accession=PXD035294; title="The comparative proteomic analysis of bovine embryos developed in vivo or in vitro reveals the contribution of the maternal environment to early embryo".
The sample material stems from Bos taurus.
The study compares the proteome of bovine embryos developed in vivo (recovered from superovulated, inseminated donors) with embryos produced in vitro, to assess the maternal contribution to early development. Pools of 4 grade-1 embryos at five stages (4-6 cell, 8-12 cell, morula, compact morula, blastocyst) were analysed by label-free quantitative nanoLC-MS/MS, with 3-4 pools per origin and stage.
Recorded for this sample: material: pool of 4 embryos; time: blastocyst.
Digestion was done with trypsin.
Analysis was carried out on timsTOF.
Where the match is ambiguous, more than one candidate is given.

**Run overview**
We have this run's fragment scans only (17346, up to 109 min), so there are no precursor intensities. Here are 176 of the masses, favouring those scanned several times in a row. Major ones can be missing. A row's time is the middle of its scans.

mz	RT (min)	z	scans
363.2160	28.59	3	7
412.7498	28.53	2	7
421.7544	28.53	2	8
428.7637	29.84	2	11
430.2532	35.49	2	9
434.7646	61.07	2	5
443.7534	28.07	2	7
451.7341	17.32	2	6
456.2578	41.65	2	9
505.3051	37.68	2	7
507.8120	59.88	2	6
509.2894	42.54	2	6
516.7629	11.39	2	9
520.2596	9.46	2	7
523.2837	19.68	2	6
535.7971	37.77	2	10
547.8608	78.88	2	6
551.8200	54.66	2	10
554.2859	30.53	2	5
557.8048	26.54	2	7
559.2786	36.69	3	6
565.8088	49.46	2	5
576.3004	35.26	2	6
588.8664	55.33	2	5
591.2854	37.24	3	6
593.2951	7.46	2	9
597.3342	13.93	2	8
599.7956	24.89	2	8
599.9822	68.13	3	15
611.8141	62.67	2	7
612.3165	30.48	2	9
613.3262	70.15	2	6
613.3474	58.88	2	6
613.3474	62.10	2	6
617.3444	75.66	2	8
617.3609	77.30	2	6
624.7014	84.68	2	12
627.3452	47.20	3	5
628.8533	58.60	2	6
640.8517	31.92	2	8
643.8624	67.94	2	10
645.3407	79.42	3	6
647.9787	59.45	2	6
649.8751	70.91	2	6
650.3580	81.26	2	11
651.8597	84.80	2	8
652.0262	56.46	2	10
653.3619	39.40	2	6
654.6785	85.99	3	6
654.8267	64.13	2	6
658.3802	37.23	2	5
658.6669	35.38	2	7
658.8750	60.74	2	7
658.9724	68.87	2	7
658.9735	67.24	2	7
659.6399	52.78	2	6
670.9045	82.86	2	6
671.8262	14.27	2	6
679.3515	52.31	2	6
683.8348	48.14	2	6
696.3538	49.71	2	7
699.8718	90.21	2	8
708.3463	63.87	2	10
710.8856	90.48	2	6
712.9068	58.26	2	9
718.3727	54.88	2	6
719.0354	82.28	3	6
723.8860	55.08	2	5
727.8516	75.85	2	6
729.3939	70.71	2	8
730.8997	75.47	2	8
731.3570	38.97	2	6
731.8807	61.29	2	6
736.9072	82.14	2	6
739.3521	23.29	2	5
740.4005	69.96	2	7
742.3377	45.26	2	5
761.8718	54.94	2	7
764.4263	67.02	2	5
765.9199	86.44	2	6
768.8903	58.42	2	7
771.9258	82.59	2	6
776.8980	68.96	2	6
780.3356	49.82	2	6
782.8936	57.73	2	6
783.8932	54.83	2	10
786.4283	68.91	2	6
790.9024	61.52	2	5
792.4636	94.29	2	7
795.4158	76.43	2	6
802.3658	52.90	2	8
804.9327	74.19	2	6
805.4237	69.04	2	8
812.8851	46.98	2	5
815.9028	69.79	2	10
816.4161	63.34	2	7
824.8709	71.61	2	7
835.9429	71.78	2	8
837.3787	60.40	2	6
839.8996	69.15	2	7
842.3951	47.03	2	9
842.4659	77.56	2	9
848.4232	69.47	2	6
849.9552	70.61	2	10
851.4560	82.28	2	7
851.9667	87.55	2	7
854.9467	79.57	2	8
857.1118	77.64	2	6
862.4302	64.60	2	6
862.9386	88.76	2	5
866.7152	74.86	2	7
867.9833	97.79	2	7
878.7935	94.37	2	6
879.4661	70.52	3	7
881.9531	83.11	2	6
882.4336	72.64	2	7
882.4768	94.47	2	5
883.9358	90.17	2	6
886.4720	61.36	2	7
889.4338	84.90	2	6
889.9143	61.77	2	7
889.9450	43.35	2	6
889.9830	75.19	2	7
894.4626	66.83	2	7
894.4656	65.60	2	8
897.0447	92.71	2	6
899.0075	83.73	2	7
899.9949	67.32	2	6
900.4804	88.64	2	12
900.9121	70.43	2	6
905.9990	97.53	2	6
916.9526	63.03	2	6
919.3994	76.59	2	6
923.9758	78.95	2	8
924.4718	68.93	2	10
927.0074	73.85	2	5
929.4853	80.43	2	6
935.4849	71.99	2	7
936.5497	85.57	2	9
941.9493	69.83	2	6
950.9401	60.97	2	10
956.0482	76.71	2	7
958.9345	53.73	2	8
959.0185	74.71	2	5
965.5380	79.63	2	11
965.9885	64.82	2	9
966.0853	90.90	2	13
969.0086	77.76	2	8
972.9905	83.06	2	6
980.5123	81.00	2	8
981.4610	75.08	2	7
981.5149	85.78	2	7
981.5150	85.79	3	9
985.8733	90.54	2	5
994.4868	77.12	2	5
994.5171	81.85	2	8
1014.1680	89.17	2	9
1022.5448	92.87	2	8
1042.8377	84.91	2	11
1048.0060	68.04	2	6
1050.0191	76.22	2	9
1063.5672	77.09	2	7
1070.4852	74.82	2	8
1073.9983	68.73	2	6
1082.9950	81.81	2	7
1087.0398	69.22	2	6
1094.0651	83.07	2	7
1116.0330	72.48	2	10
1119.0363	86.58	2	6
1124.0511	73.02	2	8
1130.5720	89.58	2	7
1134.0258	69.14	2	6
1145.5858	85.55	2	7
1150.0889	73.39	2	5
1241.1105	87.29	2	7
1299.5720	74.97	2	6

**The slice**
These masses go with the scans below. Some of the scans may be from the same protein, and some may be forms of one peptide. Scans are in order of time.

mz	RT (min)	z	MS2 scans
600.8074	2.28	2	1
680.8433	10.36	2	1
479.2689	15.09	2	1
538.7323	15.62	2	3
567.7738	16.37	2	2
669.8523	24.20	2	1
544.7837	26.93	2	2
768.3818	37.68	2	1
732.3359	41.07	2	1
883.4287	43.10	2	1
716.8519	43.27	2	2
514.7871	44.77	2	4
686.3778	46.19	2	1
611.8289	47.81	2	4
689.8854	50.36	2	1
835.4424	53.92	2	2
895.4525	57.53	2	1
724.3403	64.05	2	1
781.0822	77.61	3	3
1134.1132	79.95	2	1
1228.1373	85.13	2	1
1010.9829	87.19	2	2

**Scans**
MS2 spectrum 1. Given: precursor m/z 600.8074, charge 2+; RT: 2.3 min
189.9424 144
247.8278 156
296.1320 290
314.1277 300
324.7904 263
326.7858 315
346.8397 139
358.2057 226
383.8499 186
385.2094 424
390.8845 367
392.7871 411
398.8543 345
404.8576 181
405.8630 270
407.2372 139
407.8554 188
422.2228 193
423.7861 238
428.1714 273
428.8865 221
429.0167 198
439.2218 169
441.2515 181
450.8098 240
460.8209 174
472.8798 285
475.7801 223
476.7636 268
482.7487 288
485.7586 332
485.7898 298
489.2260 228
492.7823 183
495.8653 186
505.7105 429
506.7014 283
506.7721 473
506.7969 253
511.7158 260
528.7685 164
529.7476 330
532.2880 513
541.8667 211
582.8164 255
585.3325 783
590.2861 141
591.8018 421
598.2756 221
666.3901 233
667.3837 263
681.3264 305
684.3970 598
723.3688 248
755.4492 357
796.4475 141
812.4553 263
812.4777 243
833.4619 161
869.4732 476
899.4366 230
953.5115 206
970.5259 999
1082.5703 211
Annotation:
385.2094	y3 +THK
585.3325	y5 +TV
684.3970	y6 +V
812.4553	y8 +GA
869.4732	y9 +G
970.5259	y10 +T
485.7586	y10 2+
666.3901	y6-H2O
667.3837	y6-NH3
953.5115	y10-NH3
476.7636	y10-H2O 2+
314.1277	b3-H2O
428.1714	b5-H2O
598.2756	b7-H2O
899.4366	b10-H2O
591.8018	precursor-H2O 2+
First choice: ETTGGAVTVTHK, 90%

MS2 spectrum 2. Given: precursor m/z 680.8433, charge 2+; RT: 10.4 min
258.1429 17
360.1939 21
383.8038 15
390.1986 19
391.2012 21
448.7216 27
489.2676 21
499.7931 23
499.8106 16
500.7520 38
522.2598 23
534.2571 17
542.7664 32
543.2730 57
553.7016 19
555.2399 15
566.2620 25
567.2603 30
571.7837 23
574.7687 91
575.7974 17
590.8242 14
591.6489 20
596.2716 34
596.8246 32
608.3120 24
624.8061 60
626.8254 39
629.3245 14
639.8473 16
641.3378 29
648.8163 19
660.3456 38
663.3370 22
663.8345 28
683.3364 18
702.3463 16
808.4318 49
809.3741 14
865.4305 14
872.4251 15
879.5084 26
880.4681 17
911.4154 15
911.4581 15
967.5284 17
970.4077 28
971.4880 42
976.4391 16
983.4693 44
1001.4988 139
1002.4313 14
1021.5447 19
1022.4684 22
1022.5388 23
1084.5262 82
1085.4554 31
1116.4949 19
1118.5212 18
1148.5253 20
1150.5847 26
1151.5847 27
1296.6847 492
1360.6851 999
Annotation:
390.1986	y3 +NEK
489.2676	y4 +V
1001.4988	y9
1148.5253	y10 +M(ox)
574.7687	y10 2+
360.1939	b3 +LVM(ox)
660.3456	b6 +GSR
872.4251	b8 +PD
971.4880	b9 +V
543.2730	b10 2+ +N
258.1429	y2-H2O
683.3364	y6-H2O
1084.5262	y10-CH4SO
542.7664	y10-CH4SO 2+
566.2620	y10-NH3 2+
808.4318	b8-CH4SO
1021.5447	b10-CH4SO
1150.5847	b11-CH4SO
1360.6851	precursor
1151.5847	b11-CH4SO isotope
First choice: LVM(ox)GSRPDVNEK, 99%

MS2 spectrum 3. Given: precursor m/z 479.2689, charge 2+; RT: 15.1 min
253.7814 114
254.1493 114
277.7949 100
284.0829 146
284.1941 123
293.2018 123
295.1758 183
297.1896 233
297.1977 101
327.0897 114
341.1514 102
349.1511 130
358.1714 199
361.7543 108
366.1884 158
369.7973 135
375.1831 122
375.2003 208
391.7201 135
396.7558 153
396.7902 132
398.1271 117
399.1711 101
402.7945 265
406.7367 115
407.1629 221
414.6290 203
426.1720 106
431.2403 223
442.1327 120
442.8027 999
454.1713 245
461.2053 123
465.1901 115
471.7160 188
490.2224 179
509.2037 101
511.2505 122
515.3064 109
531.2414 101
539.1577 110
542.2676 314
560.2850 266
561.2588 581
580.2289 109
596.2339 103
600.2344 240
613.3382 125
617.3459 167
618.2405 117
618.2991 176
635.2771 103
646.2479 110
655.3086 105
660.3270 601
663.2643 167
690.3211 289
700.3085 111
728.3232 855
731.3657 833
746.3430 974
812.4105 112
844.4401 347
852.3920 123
Annotation:
375.2003	y3 +NNK
490.2224	y4 +D
561.2588	y5 +A
660.3270	y6 +V
731.3657	y7 +A
366.1884	y7 2+
844.4401	y8 +L
358.1714	y3-NH3
284.1941	int. LAV
First choice: ILAVADNNK, 99%

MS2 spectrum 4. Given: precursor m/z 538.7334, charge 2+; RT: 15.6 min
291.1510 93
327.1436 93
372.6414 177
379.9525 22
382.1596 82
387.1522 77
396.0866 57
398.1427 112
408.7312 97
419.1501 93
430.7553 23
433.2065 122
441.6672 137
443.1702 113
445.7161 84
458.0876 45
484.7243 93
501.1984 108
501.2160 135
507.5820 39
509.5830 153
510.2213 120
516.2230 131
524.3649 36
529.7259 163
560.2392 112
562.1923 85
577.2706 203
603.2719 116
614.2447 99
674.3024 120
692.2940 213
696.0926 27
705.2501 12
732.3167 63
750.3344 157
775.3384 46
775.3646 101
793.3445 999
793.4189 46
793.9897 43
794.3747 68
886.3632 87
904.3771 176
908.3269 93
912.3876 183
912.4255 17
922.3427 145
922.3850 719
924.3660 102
Annotation:
577.2706	y4
692.2940	y5 +D
793.3445	y6 +T
922.3850	y7 +E
510.2213	y8 2+ +P
560.2392	y4-NH3
775.3384	y6-H2O
904.3771	y7-H2O
501.2160	y8-H2O 2+
529.7259	precursor-H2O 2+
First choice: GPETDSEWR, 99%

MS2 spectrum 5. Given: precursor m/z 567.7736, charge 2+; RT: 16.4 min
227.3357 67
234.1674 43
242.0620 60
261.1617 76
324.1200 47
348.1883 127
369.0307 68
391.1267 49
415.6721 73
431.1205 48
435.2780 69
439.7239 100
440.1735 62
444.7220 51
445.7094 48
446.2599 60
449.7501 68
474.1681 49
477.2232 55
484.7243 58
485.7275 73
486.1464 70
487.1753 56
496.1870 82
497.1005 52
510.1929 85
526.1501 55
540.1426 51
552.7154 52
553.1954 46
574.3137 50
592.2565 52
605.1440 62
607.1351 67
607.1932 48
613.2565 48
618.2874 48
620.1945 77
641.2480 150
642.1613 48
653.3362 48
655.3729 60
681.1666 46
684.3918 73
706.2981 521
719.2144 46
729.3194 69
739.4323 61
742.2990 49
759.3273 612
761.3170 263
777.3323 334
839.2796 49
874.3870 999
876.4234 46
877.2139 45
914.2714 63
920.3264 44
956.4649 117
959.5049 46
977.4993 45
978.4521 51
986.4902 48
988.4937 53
Annotation:
348.1883	y3 +NSK
477.2232	y4 +E
592.2565	y5 +D
706.2981	y7 +GG
777.3323	y8 +A
874.3870	y9 +P
261.1617	b2 +FL
759.3273	y8-H2O
485.7275	y10-NH3 2+
First choice: FLPAGGDENSK, 99%

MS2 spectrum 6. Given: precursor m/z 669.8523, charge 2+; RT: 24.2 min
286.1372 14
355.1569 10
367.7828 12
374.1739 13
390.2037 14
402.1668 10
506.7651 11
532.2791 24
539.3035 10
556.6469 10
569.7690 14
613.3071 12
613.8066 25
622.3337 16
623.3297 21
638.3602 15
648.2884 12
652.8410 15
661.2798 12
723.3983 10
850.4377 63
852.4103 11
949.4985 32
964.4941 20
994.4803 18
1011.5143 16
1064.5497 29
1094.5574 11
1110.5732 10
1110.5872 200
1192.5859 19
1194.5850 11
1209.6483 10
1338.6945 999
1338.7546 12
Annotation:
390.2037	y3 +NEK
1011.5143	y9
1110.5872	y10 +V
613.3071	y11 2+ +D
638.3602	b6
850.4377	b8 +PD
949.4985	b9 +V
532.2791	b10 2+ +N
1192.5859	b11 +E
994.4803	y9-NH3
1338.6945	precursor
First choice: LDVGPRPDVNEK, 99%

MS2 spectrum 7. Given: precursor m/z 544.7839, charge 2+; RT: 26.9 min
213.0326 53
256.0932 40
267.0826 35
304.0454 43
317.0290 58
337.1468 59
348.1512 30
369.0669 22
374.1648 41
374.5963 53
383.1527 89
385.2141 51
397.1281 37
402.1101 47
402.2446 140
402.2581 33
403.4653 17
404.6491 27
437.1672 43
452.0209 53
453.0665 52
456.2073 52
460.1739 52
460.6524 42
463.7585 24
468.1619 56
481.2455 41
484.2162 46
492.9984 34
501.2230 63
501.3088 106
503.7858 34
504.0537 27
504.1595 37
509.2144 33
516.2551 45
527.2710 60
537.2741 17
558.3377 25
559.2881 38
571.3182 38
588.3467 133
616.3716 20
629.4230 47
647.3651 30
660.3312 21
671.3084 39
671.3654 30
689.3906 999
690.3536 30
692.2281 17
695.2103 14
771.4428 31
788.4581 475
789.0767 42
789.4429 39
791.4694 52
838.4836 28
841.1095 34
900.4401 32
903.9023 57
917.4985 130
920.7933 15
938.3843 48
Annotation:
402.2446	y3 +INR
501.3088	y4 +V
588.3467	y5 +S
689.3906	y6 +T
788.4581	y7 +V
917.4985	y8 +E
501.2230	b5
385.2141	y3-NH3
571.3182	y5-NH3
771.4428	y7-NH3
383.1527	b4-NH3
First choice: GNEVTSVINR, 99%

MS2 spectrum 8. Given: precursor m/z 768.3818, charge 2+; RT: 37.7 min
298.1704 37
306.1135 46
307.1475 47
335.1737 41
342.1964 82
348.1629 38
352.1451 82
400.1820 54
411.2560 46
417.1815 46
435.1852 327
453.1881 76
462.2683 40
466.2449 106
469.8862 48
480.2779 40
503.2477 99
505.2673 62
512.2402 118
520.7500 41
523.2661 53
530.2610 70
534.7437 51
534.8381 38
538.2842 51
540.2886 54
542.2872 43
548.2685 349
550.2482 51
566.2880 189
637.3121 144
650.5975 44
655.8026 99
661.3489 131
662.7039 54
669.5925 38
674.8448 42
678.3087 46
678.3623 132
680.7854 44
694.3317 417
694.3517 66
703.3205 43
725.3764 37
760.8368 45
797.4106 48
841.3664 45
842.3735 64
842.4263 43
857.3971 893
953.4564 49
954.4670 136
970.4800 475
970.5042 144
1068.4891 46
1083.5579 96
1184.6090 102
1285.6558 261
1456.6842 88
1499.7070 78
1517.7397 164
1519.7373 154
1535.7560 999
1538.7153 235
Annotation:
466.2449	y4
523.2661	y5 +G
637.3121	y6 +N
694.3317	y7 +G
857.3971	y8 +Y
970.4800	y9 +L
1083.5579	y10 +L
542.2872	y10 2+
1184.6090	y11 +T
1285.6558	y12 +T
352.1451	b3 +SYT
453.1881	b4 +T
566.2880	b5 +L
842.4263	b7 +LY
953.4564	y9-NH3
435.1852	b4-H2O
548.2685	b5-H2O
661.3489	b6-H2O
538.2842	a5
1535.7560	precursor
First choice: SYTTLLYGNGPGHR, 99%

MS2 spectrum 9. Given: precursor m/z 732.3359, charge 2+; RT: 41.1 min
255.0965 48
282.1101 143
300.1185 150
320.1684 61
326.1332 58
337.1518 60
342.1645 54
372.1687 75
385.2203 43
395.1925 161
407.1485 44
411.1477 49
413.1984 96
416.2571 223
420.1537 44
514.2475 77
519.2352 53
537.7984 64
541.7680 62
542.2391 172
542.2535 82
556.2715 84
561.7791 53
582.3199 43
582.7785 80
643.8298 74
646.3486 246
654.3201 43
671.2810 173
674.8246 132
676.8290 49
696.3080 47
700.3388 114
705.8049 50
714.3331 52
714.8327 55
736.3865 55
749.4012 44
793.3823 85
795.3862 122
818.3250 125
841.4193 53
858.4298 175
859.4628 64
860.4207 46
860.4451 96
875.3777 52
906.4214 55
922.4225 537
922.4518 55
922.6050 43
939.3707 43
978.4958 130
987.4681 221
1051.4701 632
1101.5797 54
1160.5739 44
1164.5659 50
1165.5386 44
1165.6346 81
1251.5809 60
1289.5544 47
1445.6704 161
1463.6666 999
Annotation:
416.2571	y4
646.3486	y6 +TE
793.3823	y7 +M(ox)
922.4225	y8 +E
1051.4701	y9 +E
1164.5659	y10 +L
582.7785	y10 2+
1251.5809	y11 +S
674.8246	y12 2+ +P
300.1185	b3 +DPS
413.1984	b4 +L
542.2391	b5 +E
671.2810	b6 +E
818.3250	b7 +M(ox)
1289.5544	b12
858.4298	y8-CH4SO
987.4681	y9-CH4SO
282.1101	b3-H2O
395.1925	b4-H2O
514.2475	a5
700.3388	precursor-CH4SO 2+
1463.6666	precursor
First choice: DPSLEEM(ox)TEAAVR, 99%

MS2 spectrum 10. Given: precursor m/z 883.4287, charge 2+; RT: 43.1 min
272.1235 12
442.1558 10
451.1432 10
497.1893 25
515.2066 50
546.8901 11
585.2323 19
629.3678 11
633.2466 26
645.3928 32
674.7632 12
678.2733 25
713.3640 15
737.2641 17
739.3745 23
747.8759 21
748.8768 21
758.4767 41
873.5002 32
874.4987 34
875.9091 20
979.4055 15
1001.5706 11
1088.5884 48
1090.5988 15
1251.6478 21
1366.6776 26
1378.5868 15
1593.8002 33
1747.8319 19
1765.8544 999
Annotation:
645.3928	y5
758.4767	y6 +L
873.5002	y7 +D
1001.5706	y8 +Q
1088.5884	y9 +S
1251.6478	y10 +Y
1366.6776	y11 +D
747.8759	y12 2+ +Q
1593.8002	y13 +V
272.1235	b3 +GDV
515.2066	b5 +QD
678.2733	b6 +Y
1378.5868	b12
739.3745	y12-NH3 2+
497.1893	b5-H2O
1765.8544	precursor
874.4987	y7 isotope
First choice: GDVQDYSQDLQEIKK, 99%

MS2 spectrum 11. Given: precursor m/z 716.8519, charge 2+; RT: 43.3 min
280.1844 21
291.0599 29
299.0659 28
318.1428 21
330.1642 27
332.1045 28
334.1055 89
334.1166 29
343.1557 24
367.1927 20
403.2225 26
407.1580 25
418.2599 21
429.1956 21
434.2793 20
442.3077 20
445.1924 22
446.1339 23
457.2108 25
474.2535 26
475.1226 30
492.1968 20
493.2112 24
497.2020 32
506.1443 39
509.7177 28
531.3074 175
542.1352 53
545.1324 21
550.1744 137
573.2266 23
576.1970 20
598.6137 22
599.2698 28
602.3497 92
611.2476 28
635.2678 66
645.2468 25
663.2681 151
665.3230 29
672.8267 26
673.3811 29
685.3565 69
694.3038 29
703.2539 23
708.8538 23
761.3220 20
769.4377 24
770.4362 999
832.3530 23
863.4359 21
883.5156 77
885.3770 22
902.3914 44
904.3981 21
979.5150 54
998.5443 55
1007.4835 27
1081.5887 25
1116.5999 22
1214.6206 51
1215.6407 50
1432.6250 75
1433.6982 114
Annotation:
531.3074	y5
602.3497	y6 +A
673.3811	y7 +A
770.4362	y8 +P
883.5156	y9 +L
998.5443	y10 +D
1214.6206	y12 +DT
334.1055	b3 +AM(ox)D
550.1744	b5 +TD
663.2681	b6 +L
902.3914	b9 +PAA
1081.5887	y11-H2O
672.8267	y13-NH3 2+
645.2468	b6-H2O
635.2678	a6
330.1642	int. TDL
332.1045	int. DTD
445.1924	int. DTDL
First choice: AM(ox)DTDLPAAPSLSK, 99%

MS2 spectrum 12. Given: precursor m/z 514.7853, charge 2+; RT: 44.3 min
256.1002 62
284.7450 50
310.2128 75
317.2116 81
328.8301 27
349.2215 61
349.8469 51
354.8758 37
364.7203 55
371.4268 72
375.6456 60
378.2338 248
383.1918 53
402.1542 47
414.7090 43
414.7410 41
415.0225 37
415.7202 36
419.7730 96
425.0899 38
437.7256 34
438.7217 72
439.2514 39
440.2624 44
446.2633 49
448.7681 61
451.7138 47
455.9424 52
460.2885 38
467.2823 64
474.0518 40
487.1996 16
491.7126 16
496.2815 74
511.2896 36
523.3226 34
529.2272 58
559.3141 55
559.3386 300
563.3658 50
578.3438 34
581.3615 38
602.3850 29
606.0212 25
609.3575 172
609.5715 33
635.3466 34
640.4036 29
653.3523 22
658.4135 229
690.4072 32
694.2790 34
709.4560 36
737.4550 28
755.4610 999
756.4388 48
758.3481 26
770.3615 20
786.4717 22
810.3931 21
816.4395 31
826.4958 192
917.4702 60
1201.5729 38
Annotation:
317.2116	y3 +GLK
446.2633	y4 +E
559.3386	y5 +L
658.4135	y6 +V
755.4610	y7 +P
378.2338	y7 2+
826.4958	y8 +A
640.4036	y6-H2O
737.4550	y7-H2O
310.2128	int. PVL
439.2514	int. PVLE
609.3575	int. PVLEGL
First choice: DSAPVLEGLK, 99%

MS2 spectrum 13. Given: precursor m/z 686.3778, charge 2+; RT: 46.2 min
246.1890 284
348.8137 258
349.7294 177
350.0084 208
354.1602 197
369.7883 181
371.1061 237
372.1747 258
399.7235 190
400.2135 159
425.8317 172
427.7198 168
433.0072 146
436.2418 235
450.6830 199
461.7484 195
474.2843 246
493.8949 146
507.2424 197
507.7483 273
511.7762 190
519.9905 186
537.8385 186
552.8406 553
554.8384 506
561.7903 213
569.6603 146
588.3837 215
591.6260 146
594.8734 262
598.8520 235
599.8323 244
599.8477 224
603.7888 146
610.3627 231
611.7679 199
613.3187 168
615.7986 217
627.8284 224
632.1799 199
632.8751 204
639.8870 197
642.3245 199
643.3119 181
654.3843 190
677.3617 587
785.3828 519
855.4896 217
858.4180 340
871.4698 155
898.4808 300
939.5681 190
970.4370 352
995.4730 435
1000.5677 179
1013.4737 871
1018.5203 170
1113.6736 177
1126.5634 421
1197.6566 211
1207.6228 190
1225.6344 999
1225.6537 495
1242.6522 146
Annotation:
474.2843	y4
1000.5677	y8
1113.6736	y9 +L
372.1747	b3 +EEL
785.3828	b6 +QRE
1013.4737	b8 +LD
507.2424	b8 2+
1126.5634	b9 +L
1225.6344	b10 +V
613.3187	b10 2+
855.4896	y7-NH3
1225.6537	y10-NH3
354.1602	b3-H2O
995.4730	b8-H2O
1207.6228	b10-H2O
677.3617	precursor-H2O 2+
First choice: EELQRELDLVK, 99%

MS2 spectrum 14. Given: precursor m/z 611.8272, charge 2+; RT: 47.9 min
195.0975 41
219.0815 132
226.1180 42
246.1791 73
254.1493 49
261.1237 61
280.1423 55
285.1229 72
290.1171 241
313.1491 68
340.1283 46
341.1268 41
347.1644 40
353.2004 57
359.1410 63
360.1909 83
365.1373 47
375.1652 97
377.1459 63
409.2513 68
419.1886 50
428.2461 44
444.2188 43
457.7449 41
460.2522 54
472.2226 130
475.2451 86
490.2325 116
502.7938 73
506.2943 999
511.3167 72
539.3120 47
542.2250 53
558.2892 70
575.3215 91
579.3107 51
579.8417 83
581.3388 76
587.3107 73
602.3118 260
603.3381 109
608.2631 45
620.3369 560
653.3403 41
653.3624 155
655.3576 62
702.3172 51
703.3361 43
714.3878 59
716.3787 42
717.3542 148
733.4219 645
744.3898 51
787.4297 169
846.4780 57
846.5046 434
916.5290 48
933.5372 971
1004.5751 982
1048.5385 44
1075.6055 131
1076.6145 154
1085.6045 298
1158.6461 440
Annotation:
246.1791	y2 +VK
409.2513	y3 +Y
506.2943	y4 +P
620.3369	y5 +N
733.4219	y6 +L
846.5046	y7 +L
933.5372	y8 +S
1004.5751	y9 +A
502.7938	y9 2+
1075.6055	y10 +A
219.0815	b2 +M(ox)A
290.1171	b3 +A
377.1459	b4 +S
490.2325	b5 +L
717.3542	b7 +LN
916.5290	y8-NH3
226.1180	b3-CH4SO
313.1491	b4-CH4SO
359.1410	b4-H2O
472.2226	b5-H2O
653.3624	b7-CH4SO
261.1237	int. PY
360.1909	int. PYV
375.1652	int. NPY
428.2461	int. SLLN
1076.6145	y10 isotope
First choice: M(ox)AASLLNPYVK, 99%

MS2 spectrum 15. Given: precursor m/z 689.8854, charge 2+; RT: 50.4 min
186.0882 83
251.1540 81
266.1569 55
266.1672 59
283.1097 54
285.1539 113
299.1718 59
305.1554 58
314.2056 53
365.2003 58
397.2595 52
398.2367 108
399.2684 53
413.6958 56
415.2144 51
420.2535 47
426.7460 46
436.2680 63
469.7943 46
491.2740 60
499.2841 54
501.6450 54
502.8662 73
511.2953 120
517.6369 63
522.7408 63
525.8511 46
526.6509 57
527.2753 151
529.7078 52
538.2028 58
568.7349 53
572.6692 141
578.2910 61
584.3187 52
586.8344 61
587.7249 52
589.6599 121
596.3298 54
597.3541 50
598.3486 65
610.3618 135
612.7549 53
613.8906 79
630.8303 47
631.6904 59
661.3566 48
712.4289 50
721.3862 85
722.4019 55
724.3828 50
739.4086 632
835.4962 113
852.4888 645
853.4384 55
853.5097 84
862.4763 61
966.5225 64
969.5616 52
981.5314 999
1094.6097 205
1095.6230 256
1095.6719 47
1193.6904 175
Annotation:
397.2595	y3 +LHK
511.2953	y4 +N
610.3618	y5 +V
739.4086	y6 +E
852.4888	y7 +L
426.7460	y7 2+
981.5314	y8 +E
491.2740	y8 2+
1094.6097	y9 +L
1193.6904	y10 +V
597.3541	y10 2+
186.0882	b2 +GQ
285.1539	b3 +V
398.2367	b4 +L
527.2753	b5 +E
1095.6230	b10
721.3862	y6-H2O
499.2841	a5
First choice: GQVLELEVNLHK, 99%

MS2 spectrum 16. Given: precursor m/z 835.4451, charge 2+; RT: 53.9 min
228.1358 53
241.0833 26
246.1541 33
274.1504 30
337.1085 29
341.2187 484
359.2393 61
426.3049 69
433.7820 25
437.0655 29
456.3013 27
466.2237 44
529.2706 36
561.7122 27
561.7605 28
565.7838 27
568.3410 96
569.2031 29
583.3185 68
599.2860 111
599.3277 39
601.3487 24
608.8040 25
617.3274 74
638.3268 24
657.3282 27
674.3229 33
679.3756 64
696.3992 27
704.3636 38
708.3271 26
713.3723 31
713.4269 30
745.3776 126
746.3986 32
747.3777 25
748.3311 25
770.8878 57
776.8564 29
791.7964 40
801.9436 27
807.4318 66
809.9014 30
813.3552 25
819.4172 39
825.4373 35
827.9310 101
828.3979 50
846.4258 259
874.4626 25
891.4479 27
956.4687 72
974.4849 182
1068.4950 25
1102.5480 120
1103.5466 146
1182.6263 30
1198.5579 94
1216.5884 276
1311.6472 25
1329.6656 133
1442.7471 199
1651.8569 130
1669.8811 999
Annotation:
246.1541	y2 +AR
359.2393	y3 +L
617.3274	y5 +EE
745.3776	y6 +Q
846.4258	y7 +T
974.4849	y8 +Q
1102.5480	y9 +Q
1216.5884	y10 +N
608.8040	y10 2+
1329.6656	y11 +L
1442.7471	y12 +L
228.1358	b2 +IN
341.2187	b3 +L
568.3410	b5 +LN
696.3992	b6 +Q
1182.6263	b10
1311.6472	b11 +E
956.4687	y8-H2O
1198.5579	y10-H2O
713.3723	y12-NH3 2+
679.3756	b6-NH3
807.4318	b7-NH3
1669.8811	precursor
1103.5466	y9 isotope
First choice: INLLNQQTQEELAR, 99%

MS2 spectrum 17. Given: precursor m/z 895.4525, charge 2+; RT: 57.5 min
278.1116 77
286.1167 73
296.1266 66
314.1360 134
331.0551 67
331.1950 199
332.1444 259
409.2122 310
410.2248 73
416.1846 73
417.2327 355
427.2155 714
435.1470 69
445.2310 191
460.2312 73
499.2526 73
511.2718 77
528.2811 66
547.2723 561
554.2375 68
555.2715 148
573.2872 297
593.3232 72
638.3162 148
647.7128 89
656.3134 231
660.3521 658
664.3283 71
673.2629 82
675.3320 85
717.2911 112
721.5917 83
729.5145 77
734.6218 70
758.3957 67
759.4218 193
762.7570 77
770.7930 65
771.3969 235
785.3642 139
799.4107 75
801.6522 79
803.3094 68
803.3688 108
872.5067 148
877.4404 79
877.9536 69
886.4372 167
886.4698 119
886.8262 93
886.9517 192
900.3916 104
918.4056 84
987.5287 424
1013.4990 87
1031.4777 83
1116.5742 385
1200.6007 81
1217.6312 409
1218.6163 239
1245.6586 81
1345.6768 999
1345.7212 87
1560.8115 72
Annotation:
331.1950	y3 +SPK
460.2312	y4 +E
547.2723	y5 +S
660.3521	y6 +I
759.4218	y7 +V
872.5067	y8 +L
987.5287	y9 +D
1116.5742	y10 +E
1217.6312	y11 +T
1345.6768	y12 +Q
332.1444	b3 +ETT
445.2310	b4 +I
573.2872	b5 +Q
803.3688	b7 +TE
918.4056	b8 +D
1031.4777	b9 +L
1200.6007	y11-NH3
664.3283	y12-H2O 2+
771.3969	y14-H2O 2+
314.1360	b3-H2O
427.2155	b4-H2O
555.2715	b5-H2O
656.3134	b6-H2O
785.3642	b7-H2O
900.3916	b8-H2O
417.2327	a4
886.4372	precursor-H2O 2+
886.9517	precursor-NH3 2+
First choice: ETTIQTEDLVISESPK, 75%

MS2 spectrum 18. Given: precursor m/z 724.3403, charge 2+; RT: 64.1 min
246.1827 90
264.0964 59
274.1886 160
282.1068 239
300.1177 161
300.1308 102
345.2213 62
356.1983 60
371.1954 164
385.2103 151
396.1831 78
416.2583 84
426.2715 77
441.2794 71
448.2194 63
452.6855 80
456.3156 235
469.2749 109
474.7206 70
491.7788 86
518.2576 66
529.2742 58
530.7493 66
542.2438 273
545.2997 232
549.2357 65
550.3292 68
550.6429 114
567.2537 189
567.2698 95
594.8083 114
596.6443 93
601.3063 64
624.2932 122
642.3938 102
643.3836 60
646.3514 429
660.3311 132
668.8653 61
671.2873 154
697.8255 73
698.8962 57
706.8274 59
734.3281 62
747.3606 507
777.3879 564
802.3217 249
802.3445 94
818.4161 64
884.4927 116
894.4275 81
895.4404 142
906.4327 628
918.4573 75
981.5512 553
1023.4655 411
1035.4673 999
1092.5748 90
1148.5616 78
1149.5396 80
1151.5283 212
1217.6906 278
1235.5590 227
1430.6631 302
Against scan 9, the neutral mass is about 15.99 Da lighter. Shared peaks include that scan's b3, b5, b6, y4 and y6. Shifted by that mass: that scan's b7 to 802.3217, y7 to 777.3879, y8 to 906.4327, y9 to 1035.4673, y10 to 1148.5616.
Annotation:
274.1886	y2 +VR
345.2213	y3 +A
416.2583	y4 +A
545.2997	y5 +E
646.3514	y6 +T
777.3879	y7 +M
906.4327	y8 +E
1035.4673	y9 +E
1148.5616	y10 +L
300.1177	b3 +DPS
542.2438	b5 +LE
671.2873	b6 +E
802.3217	b7 +M
282.1068	b3-H2O
First choice: DPSLEEMTEAAVR, 99%
Apparently also in the isolation window: LALQEFSELNER (2+, m/z 724.87): b4 426.2715, y5 660.3311, y6 747.3606, y7 894.4275, b8 918.4573, y8 1023.4655, y9 1151.5283

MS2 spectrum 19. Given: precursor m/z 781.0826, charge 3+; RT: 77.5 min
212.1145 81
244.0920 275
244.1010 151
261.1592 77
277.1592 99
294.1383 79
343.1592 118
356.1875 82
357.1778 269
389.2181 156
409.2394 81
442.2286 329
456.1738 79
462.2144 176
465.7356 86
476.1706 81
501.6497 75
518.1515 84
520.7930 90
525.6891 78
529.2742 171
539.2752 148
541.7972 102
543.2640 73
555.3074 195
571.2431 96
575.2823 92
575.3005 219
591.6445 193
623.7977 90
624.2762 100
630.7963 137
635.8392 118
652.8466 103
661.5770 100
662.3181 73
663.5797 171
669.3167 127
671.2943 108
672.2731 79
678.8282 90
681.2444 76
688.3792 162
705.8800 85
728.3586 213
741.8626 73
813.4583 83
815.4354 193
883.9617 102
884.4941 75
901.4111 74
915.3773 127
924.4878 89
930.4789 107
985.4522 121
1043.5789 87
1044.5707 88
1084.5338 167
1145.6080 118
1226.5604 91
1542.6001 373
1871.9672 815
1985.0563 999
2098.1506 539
Annotation:
462.2144	y4
575.3005	y5 +L
688.3792	y6 +L
930.4789	y8 +NQ
1043.5789	y9 +I
1871.9672	y17
1985.0563	y18 +L
2098.1506	y19 +L
244.0920	b2 +DQ
357.1778	b3 +L
728.3586	b7
1084.5338	b10 +REA
883.9617	b16 2+
539.2752	b5-H2O
First choice: DQLLSNGREAITINQLLADEK, 99%

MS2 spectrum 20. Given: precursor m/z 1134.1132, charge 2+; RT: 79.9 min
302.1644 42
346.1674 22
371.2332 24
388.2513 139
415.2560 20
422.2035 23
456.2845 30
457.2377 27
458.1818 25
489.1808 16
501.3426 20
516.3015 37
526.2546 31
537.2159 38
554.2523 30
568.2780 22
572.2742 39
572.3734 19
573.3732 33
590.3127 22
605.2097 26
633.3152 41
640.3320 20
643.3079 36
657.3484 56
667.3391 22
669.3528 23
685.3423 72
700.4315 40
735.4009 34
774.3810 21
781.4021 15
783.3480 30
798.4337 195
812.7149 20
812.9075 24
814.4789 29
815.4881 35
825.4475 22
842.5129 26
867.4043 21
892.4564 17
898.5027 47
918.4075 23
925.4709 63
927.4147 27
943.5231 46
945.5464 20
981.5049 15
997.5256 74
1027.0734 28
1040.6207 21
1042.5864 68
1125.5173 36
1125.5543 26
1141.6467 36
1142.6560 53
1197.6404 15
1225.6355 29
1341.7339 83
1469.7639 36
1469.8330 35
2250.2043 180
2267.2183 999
Annotation:
388.2513	y3 +IQK
501.3426	y4 +I
572.3734	y5 +A
700.4315	y6 +Q
814.4789	y7 +N
943.5231	y8 +E
1042.5864	y9 +V
1141.6467	y10 +V
1341.7339	y12 +AE
735.4009	y13 2+ +Q
457.2377	b4
572.2742	b5 +D
685.3423	b6 +L
798.4337	b7 +L
997.5256	b9 +QA
1225.6355	b11 +EV
371.2332	y3-NH3
554.2523	b5-H2O
667.3391	b6-H2O
781.4021	b7-NH3
1197.6404	a11
2267.2183	precursor
First choice: TNQIDLLQAEVVENQAIIQK, 99%

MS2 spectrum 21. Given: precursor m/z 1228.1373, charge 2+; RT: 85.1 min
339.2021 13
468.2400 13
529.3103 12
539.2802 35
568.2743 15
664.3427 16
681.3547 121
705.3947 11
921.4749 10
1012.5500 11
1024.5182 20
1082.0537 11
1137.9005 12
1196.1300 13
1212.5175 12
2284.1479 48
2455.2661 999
Annotation:
705.3947	y6
921.4749	y8 +SE
339.2021	b4
539.2802	b6 +AE
681.3547	b8 +AA
2455.2661	precursor
First choice: LGPAAEAAPAGETVISVSELINAM(ox)K, 60%

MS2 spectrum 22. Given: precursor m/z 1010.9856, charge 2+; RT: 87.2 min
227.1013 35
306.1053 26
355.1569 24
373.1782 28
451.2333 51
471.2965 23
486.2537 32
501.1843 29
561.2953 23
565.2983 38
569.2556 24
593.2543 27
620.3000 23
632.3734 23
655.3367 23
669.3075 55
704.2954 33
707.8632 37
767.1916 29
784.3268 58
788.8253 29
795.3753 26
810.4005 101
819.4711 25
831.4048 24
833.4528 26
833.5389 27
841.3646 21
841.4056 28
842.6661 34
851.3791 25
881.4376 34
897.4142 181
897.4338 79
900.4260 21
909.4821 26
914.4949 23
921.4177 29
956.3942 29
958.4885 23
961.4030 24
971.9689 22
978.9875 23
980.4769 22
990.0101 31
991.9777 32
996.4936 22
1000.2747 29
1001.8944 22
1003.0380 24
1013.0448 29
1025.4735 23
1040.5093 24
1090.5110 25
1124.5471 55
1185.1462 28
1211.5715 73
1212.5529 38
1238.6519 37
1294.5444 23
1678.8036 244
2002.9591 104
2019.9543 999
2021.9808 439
Annotation:
451.2333	y3 +FER
669.3075	y5 +AM(ox)
784.3268	y6 +D
897.4142	y7 +L
996.4936	y8 +V
1211.5715	y10 +SQ
1678.8036	y14
569.2556	b5
810.4005	b7 +QL
897.4338	b8 +S
1025.4735	b9 +Q
1124.5471	b10 +V
831.4048	y14-NH3 2+
978.9875	precursor-CH4SO 2+
First choice: NLDPEQLSQVLDAM(ox)FER, 99%

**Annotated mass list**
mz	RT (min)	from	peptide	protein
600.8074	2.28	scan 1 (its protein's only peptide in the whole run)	ETTGGAVTVTHK	TNPO3 (rests on one peptide)
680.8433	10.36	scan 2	LVM(ox)GSRPDVNEK	alkaline phosphatase (E1BJE3)
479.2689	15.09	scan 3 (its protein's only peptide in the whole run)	ILAVADNNK	PLS1 (rests on one peptide)
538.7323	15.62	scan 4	GPETDSEWR	EIF3A
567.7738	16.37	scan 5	FLPAGGDENSK	NOP2
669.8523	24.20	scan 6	LDVGPRPDVNEK	a variant or close relative of alkaline phosphatase (E1BJE3)
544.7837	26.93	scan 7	GNEVTSVINR	a variant or close relative of alkaline phosphatase (E1BJE3)
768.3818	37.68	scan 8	SYTTLLYGNGPGHR	alkaline phosphatase (E1BJE3)
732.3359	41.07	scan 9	DPSLEEM(ox)TEAAVR	alkaline phosphatase (E1BJE3)
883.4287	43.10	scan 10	GDVQDYSQDLQEIKK	LETM1
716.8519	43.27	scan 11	AM(ox)DTDLPAAPSLSK	NOP2
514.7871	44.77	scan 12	DSAPVLEGLK	LETM1
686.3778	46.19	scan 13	EELQRELDLVK	GOLGB1
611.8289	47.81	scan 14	M(ox)AASLLNPYVK	ATP5PO
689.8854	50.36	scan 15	GQVLELEVNLHK	GOLGB1
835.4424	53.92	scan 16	INLLNQQTQEELAR	GOLGB1
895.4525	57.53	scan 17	ETTIQTEDLVISESPK (uncertain)	-
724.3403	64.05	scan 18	DPSLEEMTEAAVR	alkaline phosphatase (E1BJE3)
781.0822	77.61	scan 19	DQLLSNGREAITINQLLADEK	PADI6
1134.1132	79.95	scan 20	TNQIDLLQAEVVENQAIIQK	GOLGB1
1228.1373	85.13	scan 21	LGPAAEAAPAGETVISVSELINAM(ox)K (uncertain)	LETM1, if the peptide is right
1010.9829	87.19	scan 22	NLDPEQLSQVLDAM(ox)FER	PRKAR2A

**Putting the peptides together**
- Scans 2, 6, 7, 8, 9 and 18: 5 peptides of alkaline phosphatase (LOC516378, E1BJE3) or of its close relatives.
- Scans 5 and 11: 2 peptides of Nucleolar protein 1 (NOP2, F1N3G2). These scans cover residues 32-42 and 734-747 of its 830 residues.
- Scans 10 and 12: 2 peptides of Mitochondrial proton/calcium exchanger protein (LETM1, Q0VCA3). These scans cover residues 519-528 and 566-580 of its 732 residues. Scan 21 may belong here too.
- Scans 13, 15, 16 and 20: 4 peptides of Golgin B1 (GOLGB1, A0AAA9SMB5). These scans cover residues 701-712, 985-995, 1115-1134 and 1904-1917 of its 3273 residues.